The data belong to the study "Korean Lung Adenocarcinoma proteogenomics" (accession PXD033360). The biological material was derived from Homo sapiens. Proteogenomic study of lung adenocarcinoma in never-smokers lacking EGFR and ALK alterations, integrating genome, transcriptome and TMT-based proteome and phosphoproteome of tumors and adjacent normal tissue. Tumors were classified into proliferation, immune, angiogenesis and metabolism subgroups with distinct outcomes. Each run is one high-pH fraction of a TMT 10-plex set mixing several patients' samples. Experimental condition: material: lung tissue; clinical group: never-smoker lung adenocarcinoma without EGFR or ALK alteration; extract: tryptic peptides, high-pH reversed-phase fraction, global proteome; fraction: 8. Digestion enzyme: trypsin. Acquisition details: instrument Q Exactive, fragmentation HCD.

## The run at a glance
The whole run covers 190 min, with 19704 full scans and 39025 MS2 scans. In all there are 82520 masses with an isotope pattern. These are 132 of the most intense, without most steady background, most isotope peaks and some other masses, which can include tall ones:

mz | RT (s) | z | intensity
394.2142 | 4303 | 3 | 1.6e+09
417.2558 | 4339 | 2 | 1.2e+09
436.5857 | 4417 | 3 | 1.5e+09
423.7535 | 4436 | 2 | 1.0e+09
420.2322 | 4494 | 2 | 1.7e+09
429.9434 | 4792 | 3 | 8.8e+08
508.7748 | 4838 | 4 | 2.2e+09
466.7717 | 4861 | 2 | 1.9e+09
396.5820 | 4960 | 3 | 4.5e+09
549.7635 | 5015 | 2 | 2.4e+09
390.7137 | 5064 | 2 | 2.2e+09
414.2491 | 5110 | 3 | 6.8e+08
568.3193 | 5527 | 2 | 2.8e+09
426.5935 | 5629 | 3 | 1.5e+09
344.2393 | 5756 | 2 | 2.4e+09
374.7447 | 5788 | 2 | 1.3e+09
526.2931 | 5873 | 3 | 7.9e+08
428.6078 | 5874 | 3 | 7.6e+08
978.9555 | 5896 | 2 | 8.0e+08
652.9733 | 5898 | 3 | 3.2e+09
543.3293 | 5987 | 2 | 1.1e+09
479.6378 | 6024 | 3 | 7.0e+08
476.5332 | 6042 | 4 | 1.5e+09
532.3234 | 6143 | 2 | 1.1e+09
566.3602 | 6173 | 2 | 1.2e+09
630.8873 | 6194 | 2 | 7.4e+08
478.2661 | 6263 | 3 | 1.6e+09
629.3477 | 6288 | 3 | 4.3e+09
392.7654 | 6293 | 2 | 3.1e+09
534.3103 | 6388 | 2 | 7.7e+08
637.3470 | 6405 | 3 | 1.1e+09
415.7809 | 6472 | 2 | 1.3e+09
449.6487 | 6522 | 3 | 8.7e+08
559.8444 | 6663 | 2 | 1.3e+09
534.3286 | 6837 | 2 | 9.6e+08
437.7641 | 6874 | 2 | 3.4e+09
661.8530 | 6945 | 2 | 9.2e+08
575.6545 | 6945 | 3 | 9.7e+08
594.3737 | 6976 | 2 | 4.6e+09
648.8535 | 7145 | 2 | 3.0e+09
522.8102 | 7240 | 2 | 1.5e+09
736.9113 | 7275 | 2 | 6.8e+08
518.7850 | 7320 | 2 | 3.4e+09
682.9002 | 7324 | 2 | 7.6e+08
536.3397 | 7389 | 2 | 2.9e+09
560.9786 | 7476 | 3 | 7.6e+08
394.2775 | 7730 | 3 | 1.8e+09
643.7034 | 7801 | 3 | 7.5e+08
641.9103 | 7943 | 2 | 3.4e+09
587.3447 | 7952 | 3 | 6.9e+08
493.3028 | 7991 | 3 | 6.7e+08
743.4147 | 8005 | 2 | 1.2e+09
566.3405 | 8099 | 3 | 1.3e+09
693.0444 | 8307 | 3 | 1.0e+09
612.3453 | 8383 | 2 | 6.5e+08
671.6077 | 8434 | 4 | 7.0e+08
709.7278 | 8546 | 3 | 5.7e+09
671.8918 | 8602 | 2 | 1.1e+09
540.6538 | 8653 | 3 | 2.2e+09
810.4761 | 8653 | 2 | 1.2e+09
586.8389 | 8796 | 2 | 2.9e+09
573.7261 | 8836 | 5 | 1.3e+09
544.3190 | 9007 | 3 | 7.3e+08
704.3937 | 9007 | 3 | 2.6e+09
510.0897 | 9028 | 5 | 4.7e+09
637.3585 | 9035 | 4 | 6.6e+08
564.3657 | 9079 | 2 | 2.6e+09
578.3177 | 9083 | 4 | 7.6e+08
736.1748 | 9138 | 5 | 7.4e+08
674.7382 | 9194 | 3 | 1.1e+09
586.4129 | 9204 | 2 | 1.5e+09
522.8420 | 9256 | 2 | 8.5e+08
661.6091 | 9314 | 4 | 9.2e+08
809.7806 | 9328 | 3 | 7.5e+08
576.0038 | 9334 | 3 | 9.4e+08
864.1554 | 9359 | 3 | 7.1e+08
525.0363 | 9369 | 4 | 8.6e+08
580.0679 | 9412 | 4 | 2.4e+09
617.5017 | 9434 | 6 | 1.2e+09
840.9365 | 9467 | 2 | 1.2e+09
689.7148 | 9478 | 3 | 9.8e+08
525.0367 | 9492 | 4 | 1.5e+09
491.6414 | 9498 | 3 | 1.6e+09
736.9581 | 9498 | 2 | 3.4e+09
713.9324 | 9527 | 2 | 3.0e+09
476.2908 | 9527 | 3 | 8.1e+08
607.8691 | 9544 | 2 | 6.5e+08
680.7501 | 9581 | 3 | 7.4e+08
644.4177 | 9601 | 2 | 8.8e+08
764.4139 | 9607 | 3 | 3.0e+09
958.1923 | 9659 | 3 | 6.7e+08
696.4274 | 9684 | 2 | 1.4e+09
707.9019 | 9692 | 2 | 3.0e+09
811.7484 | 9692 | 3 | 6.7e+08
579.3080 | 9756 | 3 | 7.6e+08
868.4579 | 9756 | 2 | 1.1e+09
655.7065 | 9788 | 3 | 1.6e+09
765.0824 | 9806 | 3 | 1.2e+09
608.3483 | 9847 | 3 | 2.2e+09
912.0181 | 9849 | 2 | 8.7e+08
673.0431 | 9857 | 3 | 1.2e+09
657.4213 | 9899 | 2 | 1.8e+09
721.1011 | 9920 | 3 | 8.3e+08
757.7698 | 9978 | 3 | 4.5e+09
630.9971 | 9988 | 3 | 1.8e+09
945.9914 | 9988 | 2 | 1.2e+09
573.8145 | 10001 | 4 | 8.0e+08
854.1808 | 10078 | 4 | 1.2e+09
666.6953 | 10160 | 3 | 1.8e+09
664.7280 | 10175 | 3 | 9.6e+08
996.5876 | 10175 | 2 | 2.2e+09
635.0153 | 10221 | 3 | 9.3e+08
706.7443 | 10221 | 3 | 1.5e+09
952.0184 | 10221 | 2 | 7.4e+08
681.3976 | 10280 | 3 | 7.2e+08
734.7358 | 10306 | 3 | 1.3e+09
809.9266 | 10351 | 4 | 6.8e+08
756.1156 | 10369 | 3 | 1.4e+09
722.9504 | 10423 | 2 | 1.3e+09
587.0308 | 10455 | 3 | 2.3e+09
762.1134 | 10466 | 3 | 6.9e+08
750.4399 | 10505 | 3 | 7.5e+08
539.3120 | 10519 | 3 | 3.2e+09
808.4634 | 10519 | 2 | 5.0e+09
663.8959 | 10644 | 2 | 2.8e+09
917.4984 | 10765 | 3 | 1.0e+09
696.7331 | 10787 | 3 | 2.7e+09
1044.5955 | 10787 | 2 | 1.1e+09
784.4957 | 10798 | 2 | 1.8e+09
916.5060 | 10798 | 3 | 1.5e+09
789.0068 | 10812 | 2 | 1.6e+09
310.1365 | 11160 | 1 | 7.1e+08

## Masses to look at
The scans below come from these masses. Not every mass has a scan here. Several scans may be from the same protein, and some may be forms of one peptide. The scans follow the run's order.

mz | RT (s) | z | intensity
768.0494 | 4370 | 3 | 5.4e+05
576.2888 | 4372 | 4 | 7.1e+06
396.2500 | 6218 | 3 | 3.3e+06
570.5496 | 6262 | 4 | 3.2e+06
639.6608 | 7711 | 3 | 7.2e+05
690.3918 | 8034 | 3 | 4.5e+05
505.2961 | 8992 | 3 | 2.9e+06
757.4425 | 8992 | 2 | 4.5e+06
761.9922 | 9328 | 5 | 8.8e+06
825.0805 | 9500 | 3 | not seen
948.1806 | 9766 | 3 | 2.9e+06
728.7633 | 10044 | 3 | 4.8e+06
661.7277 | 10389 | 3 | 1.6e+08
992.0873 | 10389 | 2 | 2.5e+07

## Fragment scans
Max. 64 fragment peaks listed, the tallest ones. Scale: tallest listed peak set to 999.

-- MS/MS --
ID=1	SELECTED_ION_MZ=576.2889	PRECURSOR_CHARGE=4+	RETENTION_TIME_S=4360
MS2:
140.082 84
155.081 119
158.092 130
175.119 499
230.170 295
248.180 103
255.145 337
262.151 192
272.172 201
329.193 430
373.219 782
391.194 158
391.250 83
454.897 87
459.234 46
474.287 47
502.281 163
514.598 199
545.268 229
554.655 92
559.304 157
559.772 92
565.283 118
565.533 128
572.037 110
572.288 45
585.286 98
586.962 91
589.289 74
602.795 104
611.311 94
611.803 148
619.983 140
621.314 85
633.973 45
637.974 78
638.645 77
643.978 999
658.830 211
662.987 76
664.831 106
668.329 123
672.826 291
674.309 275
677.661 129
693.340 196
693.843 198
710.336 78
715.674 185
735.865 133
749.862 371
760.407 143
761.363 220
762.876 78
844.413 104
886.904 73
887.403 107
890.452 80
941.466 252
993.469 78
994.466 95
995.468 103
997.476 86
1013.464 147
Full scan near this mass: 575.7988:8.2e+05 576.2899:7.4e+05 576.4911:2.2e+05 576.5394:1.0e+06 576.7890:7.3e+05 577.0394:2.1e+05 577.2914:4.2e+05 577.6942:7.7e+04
Fragment ions:
175.119	y1
272.172	y2
373.219	y3
545.268	y5
674.309	y6
844.413	y8
941.466	y9
621.314	y12++
664.831	y13++
693.340	y14++
514.598	y15+++
993.469	y20++
502.281	b3
559.304	b4
761.363	b6
459.234	b7++
559.772	b10++
643.978	b18+++
677.661	b19+++
158.092	y1-NH3
255.145	y2-NH3
762.876	y15-NH3++
672.826	b12-NH3++
749.862	b14-NH3++
474.287	a3
572.037	p-NH3++++
155.081	PG internal
230.170	intact tag
572.288	p-NH3++++ isotope
693.843	y14++ isotope
Possible peptides:
* [+229.1629]-SGQGSDRGSGSRPGIEGDTPR [very high, 99%]
Protein: Isoform LCRMP-4 of Dihydropyrimidinase-related protein 3 (DPYSL3, Q14195-2)

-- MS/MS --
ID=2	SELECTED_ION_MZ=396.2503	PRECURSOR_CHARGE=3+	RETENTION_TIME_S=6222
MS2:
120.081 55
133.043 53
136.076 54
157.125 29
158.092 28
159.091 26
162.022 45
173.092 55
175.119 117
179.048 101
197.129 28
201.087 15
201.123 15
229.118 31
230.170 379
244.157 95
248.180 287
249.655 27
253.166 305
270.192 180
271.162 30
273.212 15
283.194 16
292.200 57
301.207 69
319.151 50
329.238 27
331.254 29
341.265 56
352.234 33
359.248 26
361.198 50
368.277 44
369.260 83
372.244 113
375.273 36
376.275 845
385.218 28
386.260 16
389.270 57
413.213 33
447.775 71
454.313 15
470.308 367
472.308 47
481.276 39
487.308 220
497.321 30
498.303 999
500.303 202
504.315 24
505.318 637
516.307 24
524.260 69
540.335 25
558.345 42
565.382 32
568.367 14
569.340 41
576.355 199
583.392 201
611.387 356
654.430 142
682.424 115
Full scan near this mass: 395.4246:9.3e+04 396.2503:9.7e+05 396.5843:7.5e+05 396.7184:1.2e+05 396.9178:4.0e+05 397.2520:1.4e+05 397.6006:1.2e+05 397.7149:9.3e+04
Fragment ions:
376.275	y1
505.318	y2
253.166	y2++
576.355	y3
270.192	b2
369.260	b3
498.303	b4
249.655	b4++
611.387	b5
682.424	b6
359.248	y1-NH3
487.308	y2-H2O
244.157	y2-H2O++
558.345	y3-H2O
352.234	b3-NH3
481.276	b4-NH3
341.265	a3
470.308	a4
583.392	a5
654.430	a6
173.092	AE-CO internal
201.087	AE internal
201.123	VE-CO internal
229.118	VE internal
385.218	RVE internal
230.170	intact tag
Possible peptides:
* LRVELAEK[+229.1629] [very high, 99%]
Protein: Myosin-10 (MYH10, P35580)

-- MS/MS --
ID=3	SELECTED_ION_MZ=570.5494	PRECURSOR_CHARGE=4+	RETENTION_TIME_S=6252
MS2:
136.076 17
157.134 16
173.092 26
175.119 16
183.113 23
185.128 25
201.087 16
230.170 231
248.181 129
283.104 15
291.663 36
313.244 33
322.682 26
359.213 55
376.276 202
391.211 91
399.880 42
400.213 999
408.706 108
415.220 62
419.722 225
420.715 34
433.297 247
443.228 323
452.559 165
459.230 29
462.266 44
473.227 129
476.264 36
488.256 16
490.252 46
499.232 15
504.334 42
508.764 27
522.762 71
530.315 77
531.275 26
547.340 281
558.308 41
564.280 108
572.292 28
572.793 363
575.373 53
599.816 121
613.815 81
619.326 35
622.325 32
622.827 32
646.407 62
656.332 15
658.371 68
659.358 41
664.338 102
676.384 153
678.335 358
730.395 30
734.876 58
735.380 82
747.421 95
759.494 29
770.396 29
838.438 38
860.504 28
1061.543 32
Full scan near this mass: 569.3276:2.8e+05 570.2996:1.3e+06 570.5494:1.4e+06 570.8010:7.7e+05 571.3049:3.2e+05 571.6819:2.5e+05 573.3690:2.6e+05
Fragment ions:
376.276	y1
433.297	y2
547.340	y3
676.384	y4
747.421	y5
860.504	y6
359.213	b1
488.256	b2
322.682	b3++
408.706	b5++
473.227	b6++
522.762	b7++
530.315	y3-NH3
658.371	y4-H2O
659.358	y4-NH3
730.395	y5-NH3
230.170	intact tag
Possible peptides:
* [+229.1629]-EERGDEVM[+15.9949]VELAENGK[+229.1629] [high, 90%]
Protein: Myosin-10 (MYH10, P35580)

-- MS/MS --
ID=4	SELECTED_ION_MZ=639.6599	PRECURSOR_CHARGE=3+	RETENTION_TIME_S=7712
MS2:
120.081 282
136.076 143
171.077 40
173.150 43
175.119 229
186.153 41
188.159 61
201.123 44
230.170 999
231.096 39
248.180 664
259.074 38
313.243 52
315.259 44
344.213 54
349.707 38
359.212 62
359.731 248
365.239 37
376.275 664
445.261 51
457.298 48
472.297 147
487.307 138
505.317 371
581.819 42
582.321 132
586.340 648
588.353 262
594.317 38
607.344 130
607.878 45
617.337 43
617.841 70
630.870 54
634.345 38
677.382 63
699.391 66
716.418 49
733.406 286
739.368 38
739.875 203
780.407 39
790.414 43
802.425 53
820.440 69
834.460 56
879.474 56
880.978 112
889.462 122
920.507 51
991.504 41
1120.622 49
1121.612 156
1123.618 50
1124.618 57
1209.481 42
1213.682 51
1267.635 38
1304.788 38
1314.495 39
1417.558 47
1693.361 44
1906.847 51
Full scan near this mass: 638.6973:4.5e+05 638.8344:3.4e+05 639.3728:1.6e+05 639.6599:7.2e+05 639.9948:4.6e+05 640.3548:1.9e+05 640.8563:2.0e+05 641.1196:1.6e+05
Fragment ions:
376.275	y1
505.317	y2
780.407	y4
359.212	b1
472.297	b2
586.340	b3
733.406	b4
820.440	b5
487.307	y2-H2O
588.353	y3-CH4SO
634.345	y3-H2O
1267.635	y9-CH4SO
802.425	b5-H2O
889.462	b6-H2O
120.081	immonium F
230.170	intact tag
Possible peptides:
* [+229.1629]-ELNFSSTEQM[+15.9949]EK[+229.1629] [very high, 99%]
Protein: Retinal rod rhodopsin-sensitive cGMP 3',5'-cyclic phosphodiesterase subunit delta (PDE6D, O43924)

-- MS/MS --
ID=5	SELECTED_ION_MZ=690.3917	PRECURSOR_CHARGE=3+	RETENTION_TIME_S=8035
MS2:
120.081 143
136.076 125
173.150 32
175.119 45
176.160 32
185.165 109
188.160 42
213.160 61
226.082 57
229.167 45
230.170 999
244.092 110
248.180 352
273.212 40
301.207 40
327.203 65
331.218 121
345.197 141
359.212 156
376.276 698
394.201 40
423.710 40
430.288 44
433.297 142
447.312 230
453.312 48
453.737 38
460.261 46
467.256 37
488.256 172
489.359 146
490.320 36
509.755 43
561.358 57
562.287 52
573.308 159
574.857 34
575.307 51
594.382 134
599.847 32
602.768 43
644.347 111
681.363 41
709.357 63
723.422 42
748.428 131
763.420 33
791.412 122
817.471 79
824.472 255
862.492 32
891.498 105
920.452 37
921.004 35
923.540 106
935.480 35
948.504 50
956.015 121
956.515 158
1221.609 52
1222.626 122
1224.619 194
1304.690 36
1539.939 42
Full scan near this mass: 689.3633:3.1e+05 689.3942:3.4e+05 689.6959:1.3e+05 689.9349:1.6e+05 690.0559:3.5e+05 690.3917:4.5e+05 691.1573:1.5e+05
Fragment ions:
376.276	y1
453.312	y4++
574.857	y6++
748.428	y9++
862.492	y11++
345.197	b1
573.308	b3
644.347	b4
791.412	b5
920.452	b6
430.288	a2
763.420	a5
120.081	immonium F
230.170	intact tag
Possible peptides:
* [+229.1629]-DLDAFENETAK[+229.1629]K[+229.1629] at M+1 [high, 95%]
Protein: Chromodomain-helicase-DNA-binding protein 1-like (CHD1L, Q86WJ1)

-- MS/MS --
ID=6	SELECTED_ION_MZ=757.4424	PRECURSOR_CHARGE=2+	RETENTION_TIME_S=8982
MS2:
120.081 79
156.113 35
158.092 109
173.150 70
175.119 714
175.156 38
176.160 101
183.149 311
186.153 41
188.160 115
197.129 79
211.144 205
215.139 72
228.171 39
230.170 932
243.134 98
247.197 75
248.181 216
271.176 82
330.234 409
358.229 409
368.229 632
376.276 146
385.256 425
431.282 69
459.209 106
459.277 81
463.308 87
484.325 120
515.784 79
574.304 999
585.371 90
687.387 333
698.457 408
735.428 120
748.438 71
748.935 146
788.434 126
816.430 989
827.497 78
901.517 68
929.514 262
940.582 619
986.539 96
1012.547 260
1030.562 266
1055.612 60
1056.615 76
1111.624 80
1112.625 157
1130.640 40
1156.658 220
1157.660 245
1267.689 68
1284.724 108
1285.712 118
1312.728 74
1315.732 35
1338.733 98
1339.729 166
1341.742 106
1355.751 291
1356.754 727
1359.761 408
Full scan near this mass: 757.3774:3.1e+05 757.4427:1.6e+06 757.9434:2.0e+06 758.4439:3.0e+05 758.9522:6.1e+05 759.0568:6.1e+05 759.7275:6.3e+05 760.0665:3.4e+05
Fragment ions:
175.119	y1
385.256	y3
484.325	y4
585.371	y5
698.457	y6
827.497	y7
940.582	y8
1055.612	y9
1156.658	y10
358.229	b1
459.277	b2
574.304	b3
687.387	b4
816.430	b5
929.514	b6
1030.562	b7
158.092	y1-NH3
271.176	y2-NH3
368.229	y3-NH3
1012.547	b7-H2O
1111.624	b8-H2O
330.234	a1
431.282	a2
788.434	a5
901.517	a6
748.438	p-H2O++
748.935	p-NH3++
183.149	PI-CO internal
197.129	VP internal
211.144	PI internal
215.139	IT internal
243.134	LE internal
459.209	TDLE internal
230.170	intact tag
1056.615	y9 isotope
1157.660	y10 isotope
Possible peptides:
* [+229.1629]-QTDLEITVPIR [very high, 99%]
Protein: Phosphoinositide 3-kinase adapter protein 1 (PIK3AP1, Q6ZUJ8)

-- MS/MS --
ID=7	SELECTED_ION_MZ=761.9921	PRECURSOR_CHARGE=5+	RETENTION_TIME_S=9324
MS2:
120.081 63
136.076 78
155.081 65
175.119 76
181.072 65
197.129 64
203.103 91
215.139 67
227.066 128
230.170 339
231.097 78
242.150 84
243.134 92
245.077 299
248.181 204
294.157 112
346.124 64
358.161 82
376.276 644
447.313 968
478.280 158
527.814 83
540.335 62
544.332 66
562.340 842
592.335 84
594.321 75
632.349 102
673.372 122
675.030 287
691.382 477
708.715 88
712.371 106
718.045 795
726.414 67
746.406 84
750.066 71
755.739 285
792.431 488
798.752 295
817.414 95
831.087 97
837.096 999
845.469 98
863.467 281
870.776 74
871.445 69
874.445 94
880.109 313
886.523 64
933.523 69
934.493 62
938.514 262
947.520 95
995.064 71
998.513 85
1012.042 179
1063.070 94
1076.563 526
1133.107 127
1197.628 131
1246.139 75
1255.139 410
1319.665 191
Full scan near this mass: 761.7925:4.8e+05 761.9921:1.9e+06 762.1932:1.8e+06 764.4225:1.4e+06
Fragment ions:
376.276	y1
447.313	y2
562.340	y3
691.382	y4
792.431	y5
863.467	y6
478.280	b6++
527.814	b7++
592.335	b8++
544.332	y3-H2O
673.372	y4-H2O
346.124	TED internal
358.161	VEE internal
230.170	intact tag
Possible peptides:
* [+229.1629]-RALEQQVEEM[+15.9949]RTQLEELEDELQATEDAK[+229.1629] [high, 90%]
Protein: Myosin-10 (MYH10, P35580)

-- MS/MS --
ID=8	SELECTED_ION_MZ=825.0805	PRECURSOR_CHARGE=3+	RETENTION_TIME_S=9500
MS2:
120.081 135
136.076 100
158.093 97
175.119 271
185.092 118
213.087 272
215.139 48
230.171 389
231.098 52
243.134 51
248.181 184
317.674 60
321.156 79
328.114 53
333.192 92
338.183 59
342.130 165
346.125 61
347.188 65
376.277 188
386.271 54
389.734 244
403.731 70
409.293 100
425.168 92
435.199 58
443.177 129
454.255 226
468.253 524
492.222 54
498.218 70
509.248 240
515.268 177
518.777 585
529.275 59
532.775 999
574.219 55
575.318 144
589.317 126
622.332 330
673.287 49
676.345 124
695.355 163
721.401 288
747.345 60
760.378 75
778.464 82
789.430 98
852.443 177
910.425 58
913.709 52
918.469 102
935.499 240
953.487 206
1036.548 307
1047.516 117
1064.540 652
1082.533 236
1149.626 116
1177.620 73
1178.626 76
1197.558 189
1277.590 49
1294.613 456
Fragment ions:
175.119	y1
338.183	y2
509.248	y4
622.332	y5
721.401	y6
852.443	y7
953.487	y8
1082.533	y9
1197.558	y10
1294.613	y11
386.271	b1
347.188	b3++
403.731	b4++
935.499	b5
468.253	b5++
1064.540	b6
532.775	b6++
1177.620	b7
589.317	b7++
695.355	b9++
158.093	y1-NH3
321.156	y2-NH3
435.199	y3-NH3
492.222	y4-NH3
1277.590	y11-NH3
529.275	b2-NH3
676.345	b3-NH3
789.430	b4-NH3
918.469	b5-NH3
1047.516	b6-NH3
1036.548	a6
1149.626	a7
185.092	PD-CO internal
213.087	PD internal
215.139	IE-CO internal
231.098	ET internal
243.134	IE internal
328.114	DET-H2O internal
342.130	PDE internal
346.125	DET internal
443.177	PDET internal
574.219	PDETM internal
673.287	PDETMV internal
120.081	immonium F
136.076	immonium Y
230.171	intact tag
1178.626	b7 isotope
Possible peptides:
* [+229.1629]-RC[+57.0215]FIEEIPDETMVIGNYR at M+2 [very high, 99%]
Protein: Transmembrane emp24 domain-containing protein 4 (TMED4, Q7Z7H5)

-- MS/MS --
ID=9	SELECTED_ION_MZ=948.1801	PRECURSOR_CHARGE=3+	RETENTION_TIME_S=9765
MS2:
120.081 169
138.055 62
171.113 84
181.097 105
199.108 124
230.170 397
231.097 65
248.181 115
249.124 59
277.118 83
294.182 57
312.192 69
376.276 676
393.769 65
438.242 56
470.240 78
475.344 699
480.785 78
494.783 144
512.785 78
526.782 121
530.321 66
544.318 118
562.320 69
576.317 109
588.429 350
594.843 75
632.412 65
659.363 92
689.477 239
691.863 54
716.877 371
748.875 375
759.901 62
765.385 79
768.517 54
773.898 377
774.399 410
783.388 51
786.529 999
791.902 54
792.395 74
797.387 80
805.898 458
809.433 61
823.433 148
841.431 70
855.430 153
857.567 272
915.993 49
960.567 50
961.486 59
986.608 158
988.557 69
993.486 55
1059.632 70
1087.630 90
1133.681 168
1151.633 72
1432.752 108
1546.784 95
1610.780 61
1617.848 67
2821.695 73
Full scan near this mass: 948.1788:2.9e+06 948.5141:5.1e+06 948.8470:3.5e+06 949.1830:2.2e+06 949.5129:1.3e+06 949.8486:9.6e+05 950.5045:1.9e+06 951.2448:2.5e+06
Fragment ions:
376.276	y1
475.344	y2
588.429	y3
689.477	y4
786.529	y5
393.769	y5++
857.567	y6
986.608	y7
1133.681	y8
632.412	b3
470.240	b5++
526.782	b6++
1151.633	b7
576.317	b7++
748.875	b10++
1610.780	b11
805.898	b11++
855.430	b12++
993.486	b14++
768.517	y5-H2O
988.557	b6-CH4SO
1087.630	b7-CH4SO
1432.752	b10-CH4SO
1546.784	b11-CH4SO
797.387	b11-NH3++
171.113	PT-CO internal
181.097	PT-H2O internal
199.108	PT internal
231.097	TE internal
249.124	FE-CO internal
277.118	FE internal
294.182	PTI-H2O internal
312.192	PTI internal
120.081	immonium F
230.170	intact tag
Possible peptides:
* [+229.1629]-RFVC[+57.0215]M[+15.9949]LVTEDNVFEAPTIVK[+229.1629] [very high, 99%]
Protein: CD166 antigen (ALCAM, Q13740)

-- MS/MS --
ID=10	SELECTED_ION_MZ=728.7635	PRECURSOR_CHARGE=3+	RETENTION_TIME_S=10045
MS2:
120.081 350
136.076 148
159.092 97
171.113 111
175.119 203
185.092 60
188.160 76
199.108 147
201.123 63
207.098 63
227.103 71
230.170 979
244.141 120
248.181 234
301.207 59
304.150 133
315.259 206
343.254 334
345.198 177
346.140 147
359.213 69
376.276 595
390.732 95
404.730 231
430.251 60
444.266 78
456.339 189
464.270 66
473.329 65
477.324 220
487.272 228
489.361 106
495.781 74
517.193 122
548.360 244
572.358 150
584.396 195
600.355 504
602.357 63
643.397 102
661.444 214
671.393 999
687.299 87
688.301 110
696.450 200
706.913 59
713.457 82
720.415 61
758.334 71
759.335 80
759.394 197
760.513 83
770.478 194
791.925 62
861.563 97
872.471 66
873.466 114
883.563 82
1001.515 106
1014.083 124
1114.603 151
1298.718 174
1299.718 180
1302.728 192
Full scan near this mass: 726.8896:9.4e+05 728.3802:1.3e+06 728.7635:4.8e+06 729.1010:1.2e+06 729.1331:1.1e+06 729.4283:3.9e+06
Fragment ions:
376.276	y1
489.361	y2
713.457	y10++
345.198	b1
444.266	b2
759.394	b4
872.471	b5
791.925	b11++
159.092	immonium W
230.170	intact tag
Possible peptides:
* [+229.1629]-DVWEIPRESLQLIK[+229.1629] [high, 90%]
Protein: Tyrosine-protein kinase Fyn (FYN, P06241)

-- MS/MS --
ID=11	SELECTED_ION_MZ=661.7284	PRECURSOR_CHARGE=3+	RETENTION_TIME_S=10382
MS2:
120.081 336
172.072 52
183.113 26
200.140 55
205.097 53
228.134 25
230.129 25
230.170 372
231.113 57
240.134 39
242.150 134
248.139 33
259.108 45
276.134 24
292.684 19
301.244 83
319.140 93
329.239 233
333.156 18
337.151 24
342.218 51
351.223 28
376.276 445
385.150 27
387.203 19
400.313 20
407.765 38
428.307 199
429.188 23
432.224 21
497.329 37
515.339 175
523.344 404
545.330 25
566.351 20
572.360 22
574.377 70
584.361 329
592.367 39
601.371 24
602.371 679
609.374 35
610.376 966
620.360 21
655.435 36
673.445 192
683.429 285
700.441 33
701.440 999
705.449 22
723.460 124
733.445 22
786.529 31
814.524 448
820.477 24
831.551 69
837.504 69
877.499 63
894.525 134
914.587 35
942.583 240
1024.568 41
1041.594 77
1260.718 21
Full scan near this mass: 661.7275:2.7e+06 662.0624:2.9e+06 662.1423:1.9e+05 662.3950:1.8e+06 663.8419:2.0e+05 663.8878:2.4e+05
Fragment ions:
376.276	y1
523.344	y2
610.376	y3
723.460	y4
837.504	y5
894.525	y6
1041.594	y7
329.239	b1
428.307	b2
515.339	b3
602.371	b4
701.440	b5
814.524	b6
942.583	b7
1260.718	b10
592.367	y3-H2O
705.449	y4-H2O
820.477	y5-NH3
877.499	y6-NH3
1024.568	y7-NH3
497.329	b3-H2O
584.361	b4-H2O
683.429	b5-H2O
301.244	a1
400.313	a2
574.377	a4
673.445	a5
786.529	a6
914.587	a7
172.072	GN internal
200.140	NI-CO internal
205.097	FG internal
228.134	NI internal
242.150	LQ internal
248.139	QF-CO internal
276.134	QF internal
319.140	FGN internal
333.156	QFG internal
432.224	FGNI internal
120.081	immonium F
230.170	intact tag
Possible peptides:
* [+229.1629]-VVSSVLQFGNISFK[+229.1629] [very high, 99%]
Protein: Myosin-10 (MYH10, P35580)

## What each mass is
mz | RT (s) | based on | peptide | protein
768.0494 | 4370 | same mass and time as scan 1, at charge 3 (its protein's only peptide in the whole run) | [+229.1629]-SGQGSDRGSGSRPGIEGDTPR | DPYSL3 (rests on one peptide)
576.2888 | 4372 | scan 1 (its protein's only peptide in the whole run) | [+229.1629]-SGQGSDRGSGSRPGIEGDTPR | DPYSL3 (rests on one peptide)
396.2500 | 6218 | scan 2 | LRVELAEK[+229.1629] | MYH10
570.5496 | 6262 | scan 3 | [+229.1629]-EERGDEVM[+15.9949]VELAENGK[+229.1629] | MYH10
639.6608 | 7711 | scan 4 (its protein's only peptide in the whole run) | [+229.1629]-ELNFSSTEQM[+15.9949]EK[+229.1629] | PDE6D (rests on one peptide)
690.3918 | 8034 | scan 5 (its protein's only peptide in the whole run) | [+229.1629]-DLDAFENETAK[+229.1629]K[+229.1629] at M+1 | CHD1L (rests on one peptide)
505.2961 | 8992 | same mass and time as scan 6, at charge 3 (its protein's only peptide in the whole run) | [+229.1629]-QTDLEITVPIR | PIK3AP1 (rests on one peptide)
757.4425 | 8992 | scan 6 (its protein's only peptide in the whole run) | [+229.1629]-QTDLEITVPIR | PIK3AP1 (rests on one peptide)
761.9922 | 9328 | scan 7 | [+229.1629]-RALEQQVEEM[+15.9949]RTQLEELEDELQATEDAK[+229.1629] | MYH10
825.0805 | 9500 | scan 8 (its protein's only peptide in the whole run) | [+229.1629]-RC[+57.0215]FIEEIPDETMVIGNYR at M+2 | TMED4 (rests on one peptide)
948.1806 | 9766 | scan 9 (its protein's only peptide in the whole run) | [+229.1629]-RFVC[+57.0215]M[+15.9949]LVTEDNVFEAPTIVK[+229.1629] | ALCAM (rests on one peptide)
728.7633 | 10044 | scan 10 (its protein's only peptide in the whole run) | [+229.1629]-DVWEIPRESLQLIK[+229.1629] | FYN (rests on one peptide)
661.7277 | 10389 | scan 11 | [+229.1629]-VVSSVLQFGNISFK[+229.1629] | MYH10
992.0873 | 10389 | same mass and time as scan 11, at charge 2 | [+229.1629]-VVSSVLQFGNISFK[+229.1629] | MYH10

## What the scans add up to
- Scans 2, 3, 7 and 11: 4 peptides of Myosin-10 (MYH10, P35580). These scans cover residues 52-67, 349-362, 1274-1281 and 1535-1562 of its 1976 residues.